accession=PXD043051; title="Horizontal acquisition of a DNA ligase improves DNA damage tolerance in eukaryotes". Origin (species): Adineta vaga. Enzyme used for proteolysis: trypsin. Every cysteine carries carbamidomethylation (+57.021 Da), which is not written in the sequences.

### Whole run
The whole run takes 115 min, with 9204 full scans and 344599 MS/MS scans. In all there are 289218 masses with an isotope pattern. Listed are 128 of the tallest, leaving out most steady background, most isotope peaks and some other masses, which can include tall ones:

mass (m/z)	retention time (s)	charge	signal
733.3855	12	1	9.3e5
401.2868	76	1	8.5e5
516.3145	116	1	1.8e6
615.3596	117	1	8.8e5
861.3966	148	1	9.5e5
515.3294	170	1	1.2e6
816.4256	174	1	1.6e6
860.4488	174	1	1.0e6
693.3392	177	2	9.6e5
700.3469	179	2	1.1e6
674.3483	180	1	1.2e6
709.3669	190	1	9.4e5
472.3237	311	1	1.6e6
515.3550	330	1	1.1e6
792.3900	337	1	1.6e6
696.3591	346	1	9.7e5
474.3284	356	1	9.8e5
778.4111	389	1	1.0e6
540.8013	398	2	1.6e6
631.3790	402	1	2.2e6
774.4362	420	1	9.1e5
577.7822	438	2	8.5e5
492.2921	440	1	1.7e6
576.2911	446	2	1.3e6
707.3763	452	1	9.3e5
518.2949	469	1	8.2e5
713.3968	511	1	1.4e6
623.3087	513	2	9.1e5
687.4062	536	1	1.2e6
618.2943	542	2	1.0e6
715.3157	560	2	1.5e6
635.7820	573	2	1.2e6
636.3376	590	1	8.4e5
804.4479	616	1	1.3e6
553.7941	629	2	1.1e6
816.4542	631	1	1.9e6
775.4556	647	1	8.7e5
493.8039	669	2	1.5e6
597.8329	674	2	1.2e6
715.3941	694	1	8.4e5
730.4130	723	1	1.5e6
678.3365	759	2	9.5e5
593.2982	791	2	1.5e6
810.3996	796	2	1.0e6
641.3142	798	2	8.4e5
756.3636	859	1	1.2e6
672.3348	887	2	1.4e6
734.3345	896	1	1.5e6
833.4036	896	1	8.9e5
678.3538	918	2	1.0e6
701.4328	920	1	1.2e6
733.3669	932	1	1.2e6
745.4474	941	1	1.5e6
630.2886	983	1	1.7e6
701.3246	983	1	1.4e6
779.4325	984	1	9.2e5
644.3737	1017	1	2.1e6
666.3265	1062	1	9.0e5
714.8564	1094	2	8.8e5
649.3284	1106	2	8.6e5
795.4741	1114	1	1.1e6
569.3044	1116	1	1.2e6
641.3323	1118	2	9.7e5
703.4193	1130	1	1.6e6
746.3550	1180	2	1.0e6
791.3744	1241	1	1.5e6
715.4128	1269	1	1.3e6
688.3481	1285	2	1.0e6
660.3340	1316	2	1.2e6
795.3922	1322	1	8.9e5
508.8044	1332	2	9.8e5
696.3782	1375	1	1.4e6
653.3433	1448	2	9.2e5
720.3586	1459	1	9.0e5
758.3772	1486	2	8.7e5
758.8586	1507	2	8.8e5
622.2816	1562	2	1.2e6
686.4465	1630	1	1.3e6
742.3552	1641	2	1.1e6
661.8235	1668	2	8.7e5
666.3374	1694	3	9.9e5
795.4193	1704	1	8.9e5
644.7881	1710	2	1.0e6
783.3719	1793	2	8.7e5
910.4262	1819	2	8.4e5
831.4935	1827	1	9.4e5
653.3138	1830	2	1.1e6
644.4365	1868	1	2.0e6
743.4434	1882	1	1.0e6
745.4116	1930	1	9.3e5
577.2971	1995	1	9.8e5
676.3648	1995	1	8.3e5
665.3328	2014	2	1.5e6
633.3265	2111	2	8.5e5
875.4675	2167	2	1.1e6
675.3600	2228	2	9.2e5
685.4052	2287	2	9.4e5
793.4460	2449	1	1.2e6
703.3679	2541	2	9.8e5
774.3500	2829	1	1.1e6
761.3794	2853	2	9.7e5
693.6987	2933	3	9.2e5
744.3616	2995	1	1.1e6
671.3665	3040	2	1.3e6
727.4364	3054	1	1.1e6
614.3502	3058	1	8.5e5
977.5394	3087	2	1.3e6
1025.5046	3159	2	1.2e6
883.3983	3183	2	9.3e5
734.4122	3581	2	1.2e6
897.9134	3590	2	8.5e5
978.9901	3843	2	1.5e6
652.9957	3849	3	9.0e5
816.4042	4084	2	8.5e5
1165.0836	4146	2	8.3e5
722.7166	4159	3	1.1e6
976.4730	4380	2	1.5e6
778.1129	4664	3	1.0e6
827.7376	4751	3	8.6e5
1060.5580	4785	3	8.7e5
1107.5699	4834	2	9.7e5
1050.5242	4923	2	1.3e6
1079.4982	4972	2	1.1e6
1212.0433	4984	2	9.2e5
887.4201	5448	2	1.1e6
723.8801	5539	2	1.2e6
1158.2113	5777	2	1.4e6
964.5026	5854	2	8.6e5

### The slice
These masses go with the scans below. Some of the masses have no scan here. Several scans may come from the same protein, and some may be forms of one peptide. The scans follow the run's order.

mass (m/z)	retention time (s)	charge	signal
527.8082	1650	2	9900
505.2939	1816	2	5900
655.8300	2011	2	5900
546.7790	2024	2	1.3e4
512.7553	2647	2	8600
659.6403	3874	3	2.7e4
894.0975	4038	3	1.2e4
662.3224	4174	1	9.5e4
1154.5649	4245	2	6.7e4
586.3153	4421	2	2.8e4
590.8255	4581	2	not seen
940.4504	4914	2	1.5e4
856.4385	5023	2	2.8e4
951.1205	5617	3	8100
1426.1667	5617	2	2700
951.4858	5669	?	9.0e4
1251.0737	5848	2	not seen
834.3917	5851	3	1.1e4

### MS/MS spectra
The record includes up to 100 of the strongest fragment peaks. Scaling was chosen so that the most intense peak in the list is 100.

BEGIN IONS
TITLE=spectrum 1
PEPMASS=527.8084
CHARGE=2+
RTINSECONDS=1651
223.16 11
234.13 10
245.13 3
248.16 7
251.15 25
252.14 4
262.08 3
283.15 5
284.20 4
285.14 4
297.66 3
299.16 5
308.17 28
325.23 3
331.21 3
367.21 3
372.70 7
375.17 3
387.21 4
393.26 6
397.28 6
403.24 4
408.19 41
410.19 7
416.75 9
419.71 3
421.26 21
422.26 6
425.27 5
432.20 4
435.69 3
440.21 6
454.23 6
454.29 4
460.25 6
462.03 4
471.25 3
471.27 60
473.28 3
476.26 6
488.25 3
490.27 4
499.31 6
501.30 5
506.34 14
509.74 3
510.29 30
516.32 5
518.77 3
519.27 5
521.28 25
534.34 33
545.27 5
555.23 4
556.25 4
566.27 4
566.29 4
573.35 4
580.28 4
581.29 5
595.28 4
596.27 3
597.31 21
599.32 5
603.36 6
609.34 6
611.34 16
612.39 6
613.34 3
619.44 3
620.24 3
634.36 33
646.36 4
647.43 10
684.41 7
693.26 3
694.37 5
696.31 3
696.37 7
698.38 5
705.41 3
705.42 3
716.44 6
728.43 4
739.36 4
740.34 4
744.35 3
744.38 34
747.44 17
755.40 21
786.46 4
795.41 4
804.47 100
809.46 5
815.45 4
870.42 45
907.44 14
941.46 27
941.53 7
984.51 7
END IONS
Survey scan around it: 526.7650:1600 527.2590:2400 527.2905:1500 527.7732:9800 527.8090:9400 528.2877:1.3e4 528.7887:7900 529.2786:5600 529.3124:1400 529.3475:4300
Putative peptide: LHGILICTK
Reliability: 99%
Protein: leucine--tRNA ligase (XAT740_LOCUS5853, A0A813WJK5, Adineta ricciae)
Peak identities:
m/z 248.16: y2+
m/z 408.19: y3+
m/z 521.28: y4+
m/z 634.36: y5+
m/z 747.44: y6+
m/z 804.47: y7+
m/z 941.53: y8+
m/z 471.27: y8++
m/z 251.15: b2+
m/z 308.17: b3+
m/z 421.26: b4+
m/z 534.34: b5+
m/z 647.43: b6+
m/z 786.46: y7-H2O+
m/z 403.24: b4-H2O+
m/z 223.16: a2+
m/z 393.26: a4+
m/z 506.34: a5+
m/z 619.44: a6+
m/z 375.17: int. ICT
m/z 387.21: int. LIC
Further peaks fit a co-eluting peptide: FYFHEGVR (2+), giving y3+ 331.21, y4+ 460.25, y5+ 597.31, y6+ 744.38, y7+ 907.44

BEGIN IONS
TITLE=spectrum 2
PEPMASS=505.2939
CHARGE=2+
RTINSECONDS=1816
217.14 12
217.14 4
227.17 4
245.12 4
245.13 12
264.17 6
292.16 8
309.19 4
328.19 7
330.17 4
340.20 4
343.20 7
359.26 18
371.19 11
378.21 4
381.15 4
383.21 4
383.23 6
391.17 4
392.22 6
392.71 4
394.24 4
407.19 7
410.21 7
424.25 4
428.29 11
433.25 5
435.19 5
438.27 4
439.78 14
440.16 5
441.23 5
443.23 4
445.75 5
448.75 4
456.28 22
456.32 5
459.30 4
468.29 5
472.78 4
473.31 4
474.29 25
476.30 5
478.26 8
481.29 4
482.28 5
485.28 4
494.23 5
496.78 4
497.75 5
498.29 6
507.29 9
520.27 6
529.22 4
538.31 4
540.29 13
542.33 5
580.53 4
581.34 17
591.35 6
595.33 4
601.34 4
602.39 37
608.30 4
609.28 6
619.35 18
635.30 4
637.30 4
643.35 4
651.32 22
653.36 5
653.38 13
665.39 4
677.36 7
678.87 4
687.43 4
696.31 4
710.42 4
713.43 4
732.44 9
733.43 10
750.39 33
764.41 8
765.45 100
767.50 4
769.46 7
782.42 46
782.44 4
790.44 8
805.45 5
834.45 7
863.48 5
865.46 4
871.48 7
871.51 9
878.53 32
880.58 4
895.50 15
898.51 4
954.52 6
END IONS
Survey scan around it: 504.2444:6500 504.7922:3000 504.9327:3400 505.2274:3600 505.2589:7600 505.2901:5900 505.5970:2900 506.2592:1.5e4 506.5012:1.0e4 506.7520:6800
Putative peptide: MLYKDVLK
Reliability: 99%
Protein: leucine--tRNA ligase (XAT740_LOCUS5853, A0A813WJK5, Adineta ricciae)
Peak identities:
m/z 359.26: y3+
m/z 474.29: y4+
m/z 602.39: y5+
m/z 765.45: y6+
m/z 383.23: y6++
m/z 878.53: y7+
m/z 439.78: y7++
m/z 245.13: b2+
m/z 651.32: b5+
m/z 750.39: b6+
m/z 863.48: b7+
m/z 456.28: y4-H2O+
m/z 217.14: a2+
m/z 496.78: p-NH3++
m/z 328.19: int. DVL
m/z 343.20: int. KDV
m/z 520.27: int. LYKD

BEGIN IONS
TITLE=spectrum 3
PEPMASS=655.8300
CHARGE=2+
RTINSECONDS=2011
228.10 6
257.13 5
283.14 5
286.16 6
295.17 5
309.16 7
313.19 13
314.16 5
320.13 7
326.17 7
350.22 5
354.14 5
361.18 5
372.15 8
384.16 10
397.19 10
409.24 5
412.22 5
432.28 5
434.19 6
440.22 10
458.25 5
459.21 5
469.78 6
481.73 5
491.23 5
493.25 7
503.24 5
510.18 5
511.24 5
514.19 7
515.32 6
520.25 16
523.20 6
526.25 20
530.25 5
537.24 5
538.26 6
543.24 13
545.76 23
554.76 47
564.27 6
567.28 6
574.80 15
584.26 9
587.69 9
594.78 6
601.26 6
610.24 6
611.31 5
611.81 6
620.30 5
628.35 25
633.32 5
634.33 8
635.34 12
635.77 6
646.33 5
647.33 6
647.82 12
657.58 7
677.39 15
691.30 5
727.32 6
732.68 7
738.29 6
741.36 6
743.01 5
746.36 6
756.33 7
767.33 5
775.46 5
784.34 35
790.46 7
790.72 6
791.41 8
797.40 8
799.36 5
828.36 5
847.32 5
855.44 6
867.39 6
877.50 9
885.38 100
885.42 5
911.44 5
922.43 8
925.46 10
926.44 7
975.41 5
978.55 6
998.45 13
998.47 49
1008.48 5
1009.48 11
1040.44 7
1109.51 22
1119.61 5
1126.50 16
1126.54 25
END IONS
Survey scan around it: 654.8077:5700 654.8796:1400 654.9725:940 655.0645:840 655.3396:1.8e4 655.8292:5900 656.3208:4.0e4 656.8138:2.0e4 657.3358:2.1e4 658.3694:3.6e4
Putative peptide: AIQLTEESYEK
Reliability: 95%
Protein: a variant or close relative of leucine--tRNA ligase (XAT740_LOCUS5853, A0A813WJK5, Adineta ricciae)
Peak identities:
m/z 526.25: y4+
m/z 784.34: y6+
m/z 885.38: y7+
m/z 998.47: y8+
m/z 1126.54: y9+
m/z 620.30: y10++
m/z 313.19: b3+
m/z 384.16: y6-NH3++
m/z 867.39: y7-H2O+
m/z 434.19: y7-H2O++
m/z 491.23: y8-NH3++
m/z 1109.51: y9-NH3+
m/z 554.76: y9-H2O++
m/z 611.31: y10-H2O++
m/z 295.17: b3-H2O+
m/z 409.24: b4-NH3+
m/z 611.81: y10-H2O++ 13C

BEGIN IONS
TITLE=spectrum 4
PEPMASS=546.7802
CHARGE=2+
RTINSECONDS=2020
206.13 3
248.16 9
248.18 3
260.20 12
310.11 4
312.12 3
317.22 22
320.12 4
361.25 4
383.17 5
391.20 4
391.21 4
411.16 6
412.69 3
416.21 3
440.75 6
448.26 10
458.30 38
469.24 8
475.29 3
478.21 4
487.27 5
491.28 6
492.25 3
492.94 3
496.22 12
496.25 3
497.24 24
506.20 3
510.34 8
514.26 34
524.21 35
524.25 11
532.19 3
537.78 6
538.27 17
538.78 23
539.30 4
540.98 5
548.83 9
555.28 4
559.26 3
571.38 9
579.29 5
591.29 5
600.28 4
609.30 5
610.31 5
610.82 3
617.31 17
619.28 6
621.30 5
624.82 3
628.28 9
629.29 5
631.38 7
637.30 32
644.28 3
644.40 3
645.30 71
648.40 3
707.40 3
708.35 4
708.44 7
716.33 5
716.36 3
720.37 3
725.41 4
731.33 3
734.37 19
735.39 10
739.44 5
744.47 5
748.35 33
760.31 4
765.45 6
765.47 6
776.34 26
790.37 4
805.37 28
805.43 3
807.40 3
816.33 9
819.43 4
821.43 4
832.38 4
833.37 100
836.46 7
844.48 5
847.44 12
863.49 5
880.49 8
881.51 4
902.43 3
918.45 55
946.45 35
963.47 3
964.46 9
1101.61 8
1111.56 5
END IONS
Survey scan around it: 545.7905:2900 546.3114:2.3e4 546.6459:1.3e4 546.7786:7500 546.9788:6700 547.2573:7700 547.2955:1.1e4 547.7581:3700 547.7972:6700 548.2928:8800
Putative peptide: RDLEMMGLK
Reliability: 99%
Protein: leucine--tRNA ligase (XAT740_LOCUS5853, A0A813WJK5, Adineta ricciae)
Peak identities:
m/z 260.20: y2+
m/z 317.22: y3+
m/z 448.26: y4+
m/z 579.29: y5+
m/z 708.35: y6+
m/z 821.43: y7+
m/z 514.26: b4+
m/z 645.30: b5+
m/z 776.34: b6+
m/z 833.37: b7+
m/z 946.45: b8+
m/z 918.45: y8-H2O+
m/z 496.25: b4-H2O+
m/z 497.24: b4-NH3+
m/z 628.28: b5-NH3+
m/z 816.33: b7-NH3+
m/z 617.31: a5+
m/z 748.35: a6+
m/z 805.37: a7+
m/z 537.78: p-H2O++
m/z 538.27: p-NH3++

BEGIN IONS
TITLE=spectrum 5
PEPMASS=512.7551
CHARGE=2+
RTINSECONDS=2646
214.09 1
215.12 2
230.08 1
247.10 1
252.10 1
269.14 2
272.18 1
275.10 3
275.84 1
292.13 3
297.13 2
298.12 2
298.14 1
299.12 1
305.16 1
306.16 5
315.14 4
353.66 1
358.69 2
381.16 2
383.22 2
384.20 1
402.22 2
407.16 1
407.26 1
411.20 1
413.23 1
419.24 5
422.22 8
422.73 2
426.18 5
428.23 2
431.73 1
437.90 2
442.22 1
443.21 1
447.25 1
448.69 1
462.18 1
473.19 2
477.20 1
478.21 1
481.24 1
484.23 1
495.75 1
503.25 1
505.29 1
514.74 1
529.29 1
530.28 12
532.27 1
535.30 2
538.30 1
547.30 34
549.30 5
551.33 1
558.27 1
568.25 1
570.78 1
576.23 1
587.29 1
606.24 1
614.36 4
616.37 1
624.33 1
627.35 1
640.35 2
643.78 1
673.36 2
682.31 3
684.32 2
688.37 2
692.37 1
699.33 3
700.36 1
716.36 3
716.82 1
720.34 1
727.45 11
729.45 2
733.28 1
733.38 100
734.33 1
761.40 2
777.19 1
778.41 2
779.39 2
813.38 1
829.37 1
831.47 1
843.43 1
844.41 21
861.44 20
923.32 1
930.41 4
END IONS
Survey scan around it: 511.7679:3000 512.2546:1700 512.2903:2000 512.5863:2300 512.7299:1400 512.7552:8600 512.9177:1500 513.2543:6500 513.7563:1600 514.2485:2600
Putative peptide: YQWQIMR
Reliability: 99%
Protein: leucine--tRNA ligase (XAT740_LOCUS5853, A0A813WJK5, Adineta ricciae)
Peak identities:
m/z 306.16: y2+
m/z 419.24: y3+
m/z 547.30: y4+
m/z 733.38: y5+
m/z 861.44: y6+
m/z 292.13: b2+
m/z 478.21: b3+
m/z 402.22: y3-NH3+
m/z 529.29: y4-H2O+
m/z 530.28: y4-NH3+
m/z 716.36: y5-NH3+
m/z 358.69: y5-NH3++
m/z 844.41: y6-NH3+
m/z 275.10: b2-NH3+
m/z 315.14: int. QW

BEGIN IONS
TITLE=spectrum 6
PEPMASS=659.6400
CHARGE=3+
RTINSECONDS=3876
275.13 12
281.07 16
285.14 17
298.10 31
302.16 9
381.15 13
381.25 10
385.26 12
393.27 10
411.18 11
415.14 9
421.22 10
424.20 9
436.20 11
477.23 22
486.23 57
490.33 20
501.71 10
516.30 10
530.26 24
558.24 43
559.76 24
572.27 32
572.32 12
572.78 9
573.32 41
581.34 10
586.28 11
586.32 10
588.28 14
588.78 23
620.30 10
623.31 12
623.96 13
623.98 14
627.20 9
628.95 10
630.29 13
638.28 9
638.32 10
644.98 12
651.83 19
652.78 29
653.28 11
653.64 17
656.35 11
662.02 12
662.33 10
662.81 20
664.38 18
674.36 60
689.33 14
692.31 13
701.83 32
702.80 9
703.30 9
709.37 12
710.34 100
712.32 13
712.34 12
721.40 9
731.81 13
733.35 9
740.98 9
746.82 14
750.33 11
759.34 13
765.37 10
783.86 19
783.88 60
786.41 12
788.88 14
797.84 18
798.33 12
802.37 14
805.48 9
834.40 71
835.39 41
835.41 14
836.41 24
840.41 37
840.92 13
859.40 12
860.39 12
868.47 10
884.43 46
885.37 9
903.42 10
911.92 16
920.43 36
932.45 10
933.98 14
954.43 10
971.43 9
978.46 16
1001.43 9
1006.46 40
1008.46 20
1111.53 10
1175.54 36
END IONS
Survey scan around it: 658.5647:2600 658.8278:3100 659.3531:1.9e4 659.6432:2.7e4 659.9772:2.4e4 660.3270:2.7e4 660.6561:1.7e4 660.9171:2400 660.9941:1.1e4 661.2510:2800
Putative peptide: HCLFPFGFHCTGMPIR
Reliability: 99%
Protein: leucine--tRNA ligase (XAT740_LOCUS5853, A0A813WJK5, Adineta ricciae)
Peak identities:
m/z 385.26: y3+
m/z 516.30: y4+
m/z 573.32: y5+
m/z 674.36: y6+
m/z 834.40: y7+
m/z 486.23: y8++
m/z 559.76: y9++
m/z 1175.54: y10+
m/z 588.28: y10++
m/z 710.34: y12++
m/z 783.88: y13++
m/z 840.41: y14++
m/z 920.43: y15++
m/z 298.10: b2+
m/z 411.18: b3+
m/z 558.24: b4+
m/z 802.37: b6+
m/z 859.40: b7+
m/z 1006.46: b8+
m/z 572.27: b9++
m/z 702.80: b11++
m/z 656.35: y6-H2O+
m/z 954.43: y8-NH3+
m/z 477.23: y8-H2O++
m/z 701.83: y12-NH3++
m/z 911.92: y15-NH3++
m/z 530.26: a4+
m/z 653.64: p-H2O+++
m/z 285.14: int. FH
m/z 703.30: b11++ 13C

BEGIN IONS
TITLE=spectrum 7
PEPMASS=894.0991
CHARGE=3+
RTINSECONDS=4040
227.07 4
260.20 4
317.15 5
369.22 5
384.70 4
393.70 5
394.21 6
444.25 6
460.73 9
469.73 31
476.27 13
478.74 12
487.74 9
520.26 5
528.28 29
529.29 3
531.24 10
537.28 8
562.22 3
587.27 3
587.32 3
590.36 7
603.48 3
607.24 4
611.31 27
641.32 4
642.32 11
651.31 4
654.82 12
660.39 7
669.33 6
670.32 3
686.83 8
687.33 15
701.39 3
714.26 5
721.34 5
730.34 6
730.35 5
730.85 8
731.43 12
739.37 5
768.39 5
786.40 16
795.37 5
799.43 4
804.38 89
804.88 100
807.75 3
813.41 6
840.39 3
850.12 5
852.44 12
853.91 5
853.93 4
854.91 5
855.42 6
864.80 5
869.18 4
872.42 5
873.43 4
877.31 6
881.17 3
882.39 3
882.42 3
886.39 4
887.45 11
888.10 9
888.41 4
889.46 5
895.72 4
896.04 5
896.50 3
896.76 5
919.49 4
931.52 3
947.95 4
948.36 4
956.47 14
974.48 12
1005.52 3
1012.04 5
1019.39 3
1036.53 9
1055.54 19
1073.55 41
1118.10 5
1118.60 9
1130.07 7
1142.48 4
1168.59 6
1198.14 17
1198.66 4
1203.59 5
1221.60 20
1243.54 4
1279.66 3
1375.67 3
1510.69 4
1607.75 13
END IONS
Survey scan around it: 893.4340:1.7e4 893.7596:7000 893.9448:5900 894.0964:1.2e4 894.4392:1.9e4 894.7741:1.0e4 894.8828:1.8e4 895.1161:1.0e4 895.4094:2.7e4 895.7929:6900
Putative peptide: EDKGTGVVTSVPSDSP(+15.99)DDFAALTDLK
Reliability: 70%
Protein: leucine--tRNA ligase (XAT740_LOCUS5853, A0A813WJK5, Adineta ricciae), if the peptide is right
Peak identities:
m/z 260.20: y2+
m/z 476.27: y4+
m/z 660.39: y6+
m/z 731.43: y7+
m/z 1221.60: y11+
m/z 611.31: y11++
m/z 654.82: y12++
m/z 1510.69: y14+
m/z 1607.75: y15+
m/z 804.38: y15++
m/z 853.91: y16++
m/z 947.95: y18++
m/z 531.24: b5+
m/z 687.33: b7+
m/z 786.40: b8+
m/z 393.70: b8++
m/z 887.45: b9+
m/z 974.48: b10+
m/z 487.74: b10++
m/z 1073.55: b11+
m/z 537.28: b11++
m/z 686.83: b14++
m/z 730.35: b15++
m/z 1203.59: y11-H2O+
m/z 795.37: y15-H2O++
m/z 227.07: b2-H2O+
m/z 669.33: b7-H2O+
m/z 768.39: b8-H2O+
m/z 384.70: b8-H2O++
m/z 956.47: b10-H2O+
m/z 478.74: b10-H2O++
m/z 1055.54: b11-H2O+
m/z 528.28: b11-H2O++
m/z 721.34: b15-H2O++
m/z 888.10: p-H2O+++
m/z 888.41: p-NH3+++
m/z 562.22: int. P(+15.99)DDFA
m/z 804.88: y15++ 13C

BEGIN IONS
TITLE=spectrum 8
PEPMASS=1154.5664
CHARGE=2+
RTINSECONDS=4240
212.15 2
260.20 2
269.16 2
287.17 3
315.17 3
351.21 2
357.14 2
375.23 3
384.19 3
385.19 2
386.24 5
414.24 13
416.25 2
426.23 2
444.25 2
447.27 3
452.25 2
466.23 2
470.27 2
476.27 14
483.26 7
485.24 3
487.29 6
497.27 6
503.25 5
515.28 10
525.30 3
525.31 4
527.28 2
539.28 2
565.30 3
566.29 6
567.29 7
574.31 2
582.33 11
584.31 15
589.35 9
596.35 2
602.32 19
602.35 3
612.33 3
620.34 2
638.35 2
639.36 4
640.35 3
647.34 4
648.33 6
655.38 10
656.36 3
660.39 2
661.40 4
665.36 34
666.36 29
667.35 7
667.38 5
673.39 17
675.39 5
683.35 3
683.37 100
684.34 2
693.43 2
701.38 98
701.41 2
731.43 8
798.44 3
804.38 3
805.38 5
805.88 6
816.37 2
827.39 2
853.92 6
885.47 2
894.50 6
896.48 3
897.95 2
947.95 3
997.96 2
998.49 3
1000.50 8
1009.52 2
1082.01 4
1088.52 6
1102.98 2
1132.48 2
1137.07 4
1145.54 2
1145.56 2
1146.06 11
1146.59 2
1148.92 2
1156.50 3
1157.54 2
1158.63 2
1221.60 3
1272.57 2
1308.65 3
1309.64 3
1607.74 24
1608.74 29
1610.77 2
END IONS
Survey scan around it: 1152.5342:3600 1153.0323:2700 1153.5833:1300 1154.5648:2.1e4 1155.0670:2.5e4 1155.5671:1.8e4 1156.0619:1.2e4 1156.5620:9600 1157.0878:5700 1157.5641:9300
Putative peptide: unknown

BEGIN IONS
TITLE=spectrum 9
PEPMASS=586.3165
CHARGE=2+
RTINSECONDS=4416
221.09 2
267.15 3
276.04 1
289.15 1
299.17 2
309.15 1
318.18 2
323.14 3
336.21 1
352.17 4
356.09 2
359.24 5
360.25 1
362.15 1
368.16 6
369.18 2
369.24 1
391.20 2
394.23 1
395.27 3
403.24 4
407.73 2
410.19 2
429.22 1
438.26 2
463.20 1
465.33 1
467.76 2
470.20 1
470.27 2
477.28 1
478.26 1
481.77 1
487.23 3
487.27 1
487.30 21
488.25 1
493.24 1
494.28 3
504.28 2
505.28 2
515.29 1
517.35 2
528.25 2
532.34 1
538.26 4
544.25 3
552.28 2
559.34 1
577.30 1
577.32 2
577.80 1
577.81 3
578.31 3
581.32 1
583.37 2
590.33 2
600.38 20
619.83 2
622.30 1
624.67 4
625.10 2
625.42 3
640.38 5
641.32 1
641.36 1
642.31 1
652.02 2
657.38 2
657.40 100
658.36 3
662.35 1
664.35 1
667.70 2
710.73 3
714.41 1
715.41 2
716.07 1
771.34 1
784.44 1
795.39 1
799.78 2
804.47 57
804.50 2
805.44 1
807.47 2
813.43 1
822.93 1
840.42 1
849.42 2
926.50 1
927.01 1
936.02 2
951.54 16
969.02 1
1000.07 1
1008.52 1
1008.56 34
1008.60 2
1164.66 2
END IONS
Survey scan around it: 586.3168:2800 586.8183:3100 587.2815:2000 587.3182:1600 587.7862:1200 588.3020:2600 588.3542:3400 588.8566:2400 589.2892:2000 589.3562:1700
Putative peptide: YGFFGLQIAR
Reliability: 99%
Protein: leucine--tRNA ligase (XAT740_LOCUS5853, A0A813WJK5, Adineta ricciae)
Peak identities:
m/z 359.24: y3+
m/z 487.30: y4+
m/z 600.38: y5+
m/z 657.40: y6+
m/z 804.47: y7+
m/z 951.54: y8+
m/z 1008.56: y9+
m/z 221.09: b2+
m/z 368.16: b3+
m/z 926.50: b8+
m/z 470.27: y4-NH3+
m/z 640.38: y6-NH3+
m/z 394.23: y7-NH3++
m/z 467.76: y8-NH3++
m/z 795.39: b7-H2O+
m/z 577.30: p-H2O++
m/z 577.80: p-NH3++
m/z 299.17: int. GLQ
m/z 318.18: int. FGL
m/z 352.17: int. GFF

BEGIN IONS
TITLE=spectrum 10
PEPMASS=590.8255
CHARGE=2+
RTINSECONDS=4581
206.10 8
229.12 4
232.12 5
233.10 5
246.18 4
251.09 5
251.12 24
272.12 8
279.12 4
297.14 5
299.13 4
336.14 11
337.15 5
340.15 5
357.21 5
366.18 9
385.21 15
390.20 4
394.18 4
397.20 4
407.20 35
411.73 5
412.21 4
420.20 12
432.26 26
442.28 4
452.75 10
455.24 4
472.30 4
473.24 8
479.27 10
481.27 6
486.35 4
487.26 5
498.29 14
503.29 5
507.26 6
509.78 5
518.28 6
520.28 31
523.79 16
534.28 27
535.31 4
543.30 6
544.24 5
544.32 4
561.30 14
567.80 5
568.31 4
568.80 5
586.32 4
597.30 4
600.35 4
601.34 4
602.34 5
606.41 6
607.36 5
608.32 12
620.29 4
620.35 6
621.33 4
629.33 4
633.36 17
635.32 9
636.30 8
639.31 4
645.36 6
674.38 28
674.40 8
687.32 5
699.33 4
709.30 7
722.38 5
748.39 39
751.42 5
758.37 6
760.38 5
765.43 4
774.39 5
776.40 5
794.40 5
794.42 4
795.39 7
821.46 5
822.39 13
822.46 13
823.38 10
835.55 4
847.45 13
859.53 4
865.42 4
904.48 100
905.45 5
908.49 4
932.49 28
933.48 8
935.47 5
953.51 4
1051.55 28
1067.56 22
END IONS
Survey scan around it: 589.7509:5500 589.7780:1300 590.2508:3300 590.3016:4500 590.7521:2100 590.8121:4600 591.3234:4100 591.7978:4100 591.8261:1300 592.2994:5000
Putative peptide: LYT(-18.01)FIEWVK
Reliability: 90%
Protein: leucine--tRNA ligase (XAT740_LOCUS5853, A0A813WJK5, Adineta ricciae)
Peak identities:
m/z 246.18: y2+
m/z 432.26: y3+
m/z 561.30: y4+
m/z 674.38: y5+
m/z 821.46: y6+
m/z 904.48: y7+
m/z 452.75: y7++
m/z 1067.56: y8+
m/z 534.28: y8++
m/z 507.26: b4+
m/z 620.35: b5+
m/z 935.47: b7+
m/z 543.30: y4-H2O+
m/z 602.34: b5-H2O+
m/z 479.27: a4+
m/z 390.20: int. FIE
m/z 394.18: int. YT(-18.01)F
m/z 473.24: int. T(-18.01)FIE

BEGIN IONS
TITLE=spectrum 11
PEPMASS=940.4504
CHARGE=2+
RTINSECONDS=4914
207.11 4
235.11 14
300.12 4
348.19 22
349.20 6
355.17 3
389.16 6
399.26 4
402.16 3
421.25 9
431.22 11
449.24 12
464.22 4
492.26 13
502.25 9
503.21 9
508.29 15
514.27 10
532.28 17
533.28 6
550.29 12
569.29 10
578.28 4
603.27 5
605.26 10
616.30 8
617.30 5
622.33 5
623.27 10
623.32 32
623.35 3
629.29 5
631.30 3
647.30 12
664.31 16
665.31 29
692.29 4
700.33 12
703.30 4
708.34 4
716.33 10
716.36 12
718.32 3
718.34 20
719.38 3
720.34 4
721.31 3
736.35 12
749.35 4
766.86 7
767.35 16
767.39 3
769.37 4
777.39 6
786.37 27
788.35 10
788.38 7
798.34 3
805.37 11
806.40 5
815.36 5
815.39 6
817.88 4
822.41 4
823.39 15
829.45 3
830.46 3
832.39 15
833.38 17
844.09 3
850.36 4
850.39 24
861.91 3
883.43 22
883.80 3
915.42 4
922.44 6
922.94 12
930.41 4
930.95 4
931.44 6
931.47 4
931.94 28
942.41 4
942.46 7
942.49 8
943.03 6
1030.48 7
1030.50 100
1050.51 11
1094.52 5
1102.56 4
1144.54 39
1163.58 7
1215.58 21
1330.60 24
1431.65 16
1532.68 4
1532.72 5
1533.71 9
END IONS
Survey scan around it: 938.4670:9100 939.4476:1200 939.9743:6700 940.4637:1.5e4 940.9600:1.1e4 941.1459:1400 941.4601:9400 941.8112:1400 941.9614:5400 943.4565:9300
Putative peptide: SFITTDANPFYDSFVR
Reliability: 99%
Protein: leucine--tRNA ligase (XAT740_LOCUS5853, A0A813WJK5, Adineta ricciae)
Peak identities:
m/z 508.29: y4+
m/z 623.32: y5+
m/z 786.37: y6+
m/z 1030.50: y8+
m/z 1144.54: y9+
m/z 1215.58: y10+
m/z 1330.60: y11+
m/z 1431.65: y12+
m/z 716.33: y12++
m/z 1532.72: y13+
m/z 766.86: y13++
m/z 823.39: y14++
m/z 235.11: b2+
m/z 348.19: b3+
m/z 449.24: b4+
m/z 550.29: b5+
m/z 665.31: b6+
m/z 736.35: b7+
m/z 850.39: b8+
m/z 1094.52: b10+
m/z 431.22: b4-H2O+
m/z 532.28: b5-H2O+
m/z 647.30: b6-H2O+
m/z 718.34: b7-H2O+
m/z 832.39: b8-H2O+
m/z 930.41: b9-NH3+
m/z 207.11: a2+
m/z 421.25: a4+
m/z 931.44: p-H2O++
m/z 931.94: p-NH3++
m/z 389.16: int. TTDA
m/z 402.16: int. TDAN
m/z 1533.71: y13+ 13C

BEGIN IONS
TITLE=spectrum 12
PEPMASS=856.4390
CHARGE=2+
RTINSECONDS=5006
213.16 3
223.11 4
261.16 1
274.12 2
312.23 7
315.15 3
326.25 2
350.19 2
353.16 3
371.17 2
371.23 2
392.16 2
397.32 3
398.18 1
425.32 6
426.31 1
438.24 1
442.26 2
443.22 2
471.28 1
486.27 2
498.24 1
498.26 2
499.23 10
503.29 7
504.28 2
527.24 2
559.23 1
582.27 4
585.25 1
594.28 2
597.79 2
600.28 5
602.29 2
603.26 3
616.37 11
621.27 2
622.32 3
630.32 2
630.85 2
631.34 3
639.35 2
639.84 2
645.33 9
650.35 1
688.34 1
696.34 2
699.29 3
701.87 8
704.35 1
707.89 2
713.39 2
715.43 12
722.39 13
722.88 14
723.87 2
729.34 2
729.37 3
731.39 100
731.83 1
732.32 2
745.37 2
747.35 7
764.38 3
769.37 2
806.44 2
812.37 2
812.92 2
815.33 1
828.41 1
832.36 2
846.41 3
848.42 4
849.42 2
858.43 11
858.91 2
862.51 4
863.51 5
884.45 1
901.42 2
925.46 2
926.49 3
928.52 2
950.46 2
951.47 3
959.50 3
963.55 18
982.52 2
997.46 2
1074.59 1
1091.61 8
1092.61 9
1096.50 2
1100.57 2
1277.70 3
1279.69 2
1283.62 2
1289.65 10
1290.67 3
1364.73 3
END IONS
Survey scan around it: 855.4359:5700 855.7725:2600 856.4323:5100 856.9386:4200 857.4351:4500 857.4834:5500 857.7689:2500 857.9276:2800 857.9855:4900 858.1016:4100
Putative peptide: SYPSWQTFVINELK
Reliability: 99%
Protein: leucine--tRNA ligase (XAT740_LOCUS5853, A0A813WJK5, Adineta ricciae)
Peak identities:
m/z 503.29: y4+
m/z 616.37: y5+
m/z 715.43: y6+
m/z 862.51: y7+
m/z 963.55: y8+
m/z 1091.61: y9+
m/z 1277.70: y10+
m/z 639.35: y10++
m/z 1364.73: y11+
m/z 731.39: y12++
m/z 812.92: y13++
m/z 621.27: b5+
m/z 997.46: b8+
m/z 1096.50: b9+
m/z 371.23: y3-H2O+
m/z 486.27: y4-NH3+
m/z 1074.59: y9-NH3+
m/z 722.39: y12-H2O++
m/z 722.88: y12-NH3++
m/z 603.26: b5-H2O+
m/z 832.36: b7-H2O+
m/z 223.11: a2+
m/z 213.16: int. VI
m/z 274.12: int. SW
m/z 315.15: int. WQ
m/z 353.16: int. PSW-H2O
m/z 371.17: int. PSW
m/z 499.23: int. PSWQ
m/z 600.28: int. PSWQT
m/z 1092.61: y9+ 13C

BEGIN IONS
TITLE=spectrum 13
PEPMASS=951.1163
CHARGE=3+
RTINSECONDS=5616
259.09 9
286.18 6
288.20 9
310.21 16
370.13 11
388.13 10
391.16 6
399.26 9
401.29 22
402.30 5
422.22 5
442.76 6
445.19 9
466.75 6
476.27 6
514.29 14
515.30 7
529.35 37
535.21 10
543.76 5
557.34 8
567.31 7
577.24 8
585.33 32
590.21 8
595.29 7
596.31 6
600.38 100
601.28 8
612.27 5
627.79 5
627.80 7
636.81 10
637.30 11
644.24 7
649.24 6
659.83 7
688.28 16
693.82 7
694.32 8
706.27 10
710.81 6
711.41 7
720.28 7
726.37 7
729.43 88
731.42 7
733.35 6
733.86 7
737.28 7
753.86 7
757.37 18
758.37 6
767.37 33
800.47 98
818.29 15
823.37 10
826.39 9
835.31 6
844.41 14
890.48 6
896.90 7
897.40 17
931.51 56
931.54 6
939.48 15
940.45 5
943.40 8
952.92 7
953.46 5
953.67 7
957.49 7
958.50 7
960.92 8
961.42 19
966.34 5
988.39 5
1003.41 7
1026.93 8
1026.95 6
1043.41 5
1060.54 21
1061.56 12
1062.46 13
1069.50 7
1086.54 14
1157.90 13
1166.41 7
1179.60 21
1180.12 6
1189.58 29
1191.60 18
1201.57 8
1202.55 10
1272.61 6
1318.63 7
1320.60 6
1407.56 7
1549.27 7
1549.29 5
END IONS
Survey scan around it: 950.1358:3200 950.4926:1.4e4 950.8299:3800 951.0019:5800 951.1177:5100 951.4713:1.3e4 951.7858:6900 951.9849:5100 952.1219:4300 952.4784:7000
Putative peptide: LTLADAGDSIEDANFEEEMAEAQLLR
Reliability: 99%
Protein: leucine--tRNA ligase (XAT740_LOCUS5853, A0A813WJK5, Adineta ricciae)
Peak identities:
m/z 288.20: y2+
m/z 401.29: y3+
m/z 529.35: y4+
m/z 600.38: y5+
m/z 729.43: y6+
m/z 800.47: y7+
m/z 931.51: y8+
m/z 1060.54: y9+
m/z 1189.58: y10+
m/z 595.29: y10++
m/z 1318.63: y11+
m/z 659.83: y11++
m/z 733.35: y12++
m/z 399.26: b4+
m/z 514.29: b5+
m/z 585.33: b6+
m/z 757.37: b8+
m/z 844.41: b9+
m/z 957.49: b10+
m/z 1086.54: b11+
m/z 1201.57: b12+
m/z 1272.61: b13+
m/z 711.41: y6-H2O+
m/z 310.21: b3-H2O+
m/z 567.31: b6-H2O+
m/z 826.39: b9-H2O+
m/z 939.48: b10-H2O+
m/z 259.09: int. EE
m/z 391.16: int. NFE
m/z 445.19: int. DSIE
m/z 535.21: int. FEEE
m/z 733.86: y12++ 13C
m/z 958.50: b10+ 13C

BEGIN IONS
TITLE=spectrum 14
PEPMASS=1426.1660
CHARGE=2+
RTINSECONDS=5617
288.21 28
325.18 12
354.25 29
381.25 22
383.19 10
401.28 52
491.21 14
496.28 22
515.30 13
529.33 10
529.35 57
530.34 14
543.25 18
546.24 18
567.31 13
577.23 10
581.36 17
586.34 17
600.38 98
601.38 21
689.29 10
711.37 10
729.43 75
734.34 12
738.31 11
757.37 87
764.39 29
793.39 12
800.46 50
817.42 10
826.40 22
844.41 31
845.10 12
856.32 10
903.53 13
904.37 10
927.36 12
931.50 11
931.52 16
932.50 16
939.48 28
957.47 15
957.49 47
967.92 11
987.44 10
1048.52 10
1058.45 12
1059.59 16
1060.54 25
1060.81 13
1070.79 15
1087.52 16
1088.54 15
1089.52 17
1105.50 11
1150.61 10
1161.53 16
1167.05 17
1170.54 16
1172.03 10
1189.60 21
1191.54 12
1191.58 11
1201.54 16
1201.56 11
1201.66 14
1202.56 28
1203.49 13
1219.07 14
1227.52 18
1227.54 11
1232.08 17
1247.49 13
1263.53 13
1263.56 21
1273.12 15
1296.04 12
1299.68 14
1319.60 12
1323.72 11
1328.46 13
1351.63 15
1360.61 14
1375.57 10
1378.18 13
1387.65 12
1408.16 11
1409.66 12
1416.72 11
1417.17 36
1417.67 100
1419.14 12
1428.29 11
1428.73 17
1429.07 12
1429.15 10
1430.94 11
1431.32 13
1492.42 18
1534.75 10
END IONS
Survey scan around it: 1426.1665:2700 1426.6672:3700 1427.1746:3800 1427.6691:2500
Same neutral mass as scan 13, at another charge and at about the same time. Shared peaks include that scan's y3+, y4+, y5+, y6+, y7+, y8+, y9+ and y10+.
Putative peptide: LTLADAGDSIEDANFEEEMAEAQLLR
Reliability: 99%
Protein: leucine--tRNA ligase (XAT740_LOCUS5853, A0A813WJK5, Adineta ricciae)
Peak identities:
m/z 288.21: y2+
m/z 401.28: y3+
m/z 529.35: y4+
m/z 600.38: y5+
m/z 729.43: y6+
m/z 800.46: y7+
m/z 931.50: y8+
m/z 1060.54: y9+
m/z 1189.60: y10+
m/z 1105.50: y19++
m/z 757.37: b8+
m/z 844.41: b9+
m/z 957.49: b10+
m/z 1201.56: b12+
m/z 1360.61: y25-H2O++
m/z 381.25: b4-H2O+
m/z 496.28: b5-H2O+
m/z 567.31: b6-H2O+
m/z 826.40: b9-H2O+
m/z 939.48: b10-H2O+
m/z 1417.17: p-H2O++
m/z 1417.67: p-NH3++

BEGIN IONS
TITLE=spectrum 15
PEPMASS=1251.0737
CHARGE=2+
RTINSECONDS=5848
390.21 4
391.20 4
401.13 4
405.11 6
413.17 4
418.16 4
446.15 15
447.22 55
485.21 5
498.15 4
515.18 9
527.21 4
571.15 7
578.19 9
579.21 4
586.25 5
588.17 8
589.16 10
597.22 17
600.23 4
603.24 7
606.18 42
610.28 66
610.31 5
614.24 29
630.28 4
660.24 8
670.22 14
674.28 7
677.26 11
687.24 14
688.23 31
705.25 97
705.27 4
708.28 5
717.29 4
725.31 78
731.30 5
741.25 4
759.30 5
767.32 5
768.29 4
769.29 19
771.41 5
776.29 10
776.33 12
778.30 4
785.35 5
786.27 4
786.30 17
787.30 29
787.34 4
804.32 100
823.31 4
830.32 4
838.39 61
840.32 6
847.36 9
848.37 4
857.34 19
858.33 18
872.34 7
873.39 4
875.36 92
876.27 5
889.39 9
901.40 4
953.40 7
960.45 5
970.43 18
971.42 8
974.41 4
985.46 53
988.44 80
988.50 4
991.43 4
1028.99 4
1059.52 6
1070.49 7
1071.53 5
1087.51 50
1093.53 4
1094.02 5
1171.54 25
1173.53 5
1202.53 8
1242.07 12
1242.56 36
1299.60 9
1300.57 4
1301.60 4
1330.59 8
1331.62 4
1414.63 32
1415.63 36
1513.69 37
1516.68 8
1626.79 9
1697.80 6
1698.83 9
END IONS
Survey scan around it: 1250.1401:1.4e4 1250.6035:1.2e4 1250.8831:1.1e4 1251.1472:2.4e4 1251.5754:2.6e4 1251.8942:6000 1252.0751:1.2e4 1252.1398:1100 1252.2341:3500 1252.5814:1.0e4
Putative peptide: SNDECVVALVDQWFLDYGNEK
Reliability: 99%
Protein: leucine--tRNA ligase (XAT740_LOCUS5853, A0A813WJK5, Adineta ricciae)
Peak identities:
m/z 447.22: y4+
m/z 610.28: y5+
m/z 725.31: y6+
m/z 838.39: y7+
m/z 985.46: y8+
m/z 1171.54: y9+
m/z 1299.60: y10+
m/z 1414.63: y11+
m/z 1513.69: y12+
m/z 1626.79: y13+
m/z 1697.80: y14+
m/z 446.15: b4+
m/z 606.18: b5+
m/z 705.25: b6+
m/z 804.32: b7+
m/z 875.36: b8+
m/z 988.44: b9+
m/z 1087.51: b10+
m/z 1202.53: b11+
m/z 1330.59: b12+
m/z 1516.68: b13+
m/z 708.28: y6-NH3+
m/z 588.17: b5-H2O+
m/z 589.16: b5-NH3+
m/z 687.24: b6-H2O+
m/z 688.23: b6-NH3+
m/z 786.30: b7-H2O+
m/z 787.30: b7-NH3+
m/z 857.34: b8-H2O+
m/z 858.33: b8-NH3+
m/z 970.43: b9-H2O+
m/z 971.42: b9-NH3+
m/z 1070.49: b10-NH3+
m/z 418.16: a4+
m/z 578.19: a5+
m/z 776.33: a7+
m/z 847.36: a8+
m/z 960.45: a9+
m/z 1059.52: a10+
m/z 1242.07: p-H2O++
m/z 1242.56: p-NH3++
m/z 405.11: int. DEC
m/z 1415.63: y11+ 13C

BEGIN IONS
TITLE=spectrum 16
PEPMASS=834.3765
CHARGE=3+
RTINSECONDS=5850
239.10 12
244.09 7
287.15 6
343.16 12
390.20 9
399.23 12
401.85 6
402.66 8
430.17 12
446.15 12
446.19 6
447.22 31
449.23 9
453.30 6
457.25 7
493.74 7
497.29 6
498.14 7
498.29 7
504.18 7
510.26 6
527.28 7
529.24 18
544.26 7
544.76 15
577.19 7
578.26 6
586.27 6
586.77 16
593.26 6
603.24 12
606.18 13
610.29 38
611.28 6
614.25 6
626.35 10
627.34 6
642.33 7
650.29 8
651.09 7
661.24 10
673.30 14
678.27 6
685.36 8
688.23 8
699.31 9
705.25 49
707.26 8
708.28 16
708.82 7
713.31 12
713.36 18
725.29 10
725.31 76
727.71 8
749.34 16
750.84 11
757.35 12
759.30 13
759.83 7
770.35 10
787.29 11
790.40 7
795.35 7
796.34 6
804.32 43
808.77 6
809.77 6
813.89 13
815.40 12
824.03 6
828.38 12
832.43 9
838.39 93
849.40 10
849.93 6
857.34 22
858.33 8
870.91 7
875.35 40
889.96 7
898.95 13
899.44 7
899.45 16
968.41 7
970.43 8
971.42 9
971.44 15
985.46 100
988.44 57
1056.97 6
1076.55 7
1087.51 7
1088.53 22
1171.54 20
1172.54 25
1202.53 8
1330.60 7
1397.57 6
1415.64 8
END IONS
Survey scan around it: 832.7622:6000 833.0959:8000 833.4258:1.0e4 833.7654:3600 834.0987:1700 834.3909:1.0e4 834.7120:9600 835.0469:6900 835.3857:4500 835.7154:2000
Same neutral mass as scan 15, at another charge and at about the same time. Recurring here: that scan's b11+, b12+, y4+, y5+, y6+, y7+, y8+ and y9+.
Putative peptide: SNDECVVALVDQWFLDYGNEK
Reliability: 99%
Protein: leucine--tRNA ligase (XAT740_LOCUS5853, A0A813WJK5, Adineta ricciae)
Peak identities:
m/z 390.20: y3+
m/z 447.22: y4+
m/z 610.29: y5+
m/z 725.31: y6+
m/z 838.39: y7+
m/z 985.46: y8+
m/z 1171.54: y9+
m/z 586.27: y9++
m/z 650.29: y10++
m/z 757.35: y12++
m/z 813.89: y13++
m/z 849.40: y14++
m/z 898.95: y15++
m/z 446.15: b4+
m/z 606.18: b5+
m/z 705.25: b6+
m/z 804.32: b7+
m/z 875.35: b8+
m/z 988.44: b9+
m/z 1087.51: b10+
m/z 1202.53: b11+
m/z 1330.60: b12+
m/z 593.26: y5-NH3+
m/z 708.28: y6-NH3+
m/z 699.31: y11-NH3++
m/z 688.23: b6-NH3+
m/z 787.29: b7-NH3+
m/z 857.34: b8-H2O+
m/z 858.33: b8-NH3+
m/z 970.43: b9-H2O+
m/z 971.42: b9-NH3+
m/z 828.38: p-H2O+++
m/z 244.09: int. DQ
m/z 343.16: int. VDQ
m/z 430.17: int. DQW
m/z 529.24: int. VDQW
m/z 899.45: y15++ 13C
m/z 1172.54: y9+ 13C

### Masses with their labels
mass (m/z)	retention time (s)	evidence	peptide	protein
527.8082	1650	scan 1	LHGILICTK	leucine--tRNA ligase (A0A813WJK5)
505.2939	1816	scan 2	MLYKDVLK	leucine--tRNA ligase (A0A813WJK5)
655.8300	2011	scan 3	AIQLTEESYEK	a variant or close relative of leucine--tRNA ligase (A0A813WJK5)
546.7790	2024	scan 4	RDLEMMGLK	leucine--tRNA ligase (A0A813WJK5)
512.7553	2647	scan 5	YQWQIMR	leucine--tRNA ligase (A0A813WJK5)
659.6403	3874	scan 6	HCLFPFGFHCTGMPIR	leucine--tRNA ligase (A0A813WJK5)
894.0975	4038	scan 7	EDKGTGVVTSVPSDSP(+15.99)DDFAALTDLK (uncertain)	leucine--tRNA ligase (A0A813WJK5), if the peptide is right
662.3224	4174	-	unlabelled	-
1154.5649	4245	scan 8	unlabelled	-
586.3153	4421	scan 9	YGFFGLQIAR	leucine--tRNA ligase (A0A813WJK5)
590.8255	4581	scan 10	LYT(-18.01)FIEWVK	leucine--tRNA ligase (A0A813WJK5)
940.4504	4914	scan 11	SFITTDANPFYDSFVR	leucine--tRNA ligase (A0A813WJK5)
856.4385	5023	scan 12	SYPSWQTFVINELK	leucine--tRNA ligase (A0A813WJK5)
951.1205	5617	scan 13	LTLADAGDSIEDANFEEEMAEAQLLR	leucine--tRNA ligase (A0A813WJK5)
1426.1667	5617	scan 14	LTLADAGDSIEDANFEEEMAEAQLLR	leucine--tRNA ligase (A0A813WJK5)
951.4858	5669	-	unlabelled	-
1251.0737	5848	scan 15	SNDECVVALVDQWFLDYGNEK	leucine--tRNA ligase (A0A813WJK5)
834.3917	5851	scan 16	SNDECVVALVDQWFLDYGNEK	leucine--tRNA ligase (A0A813WJK5)

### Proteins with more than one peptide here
- Scans 1, 2, 3, 4, 5, 6, 9, 10, 11, 12, 13, 14, 15 and 16: 12 peptides of leucine--tRNA ligase (XAT740_LOCUS5853, A0A813WJK5, Adineta ricciae) or of its close relatives. Scan 7 may belong here too.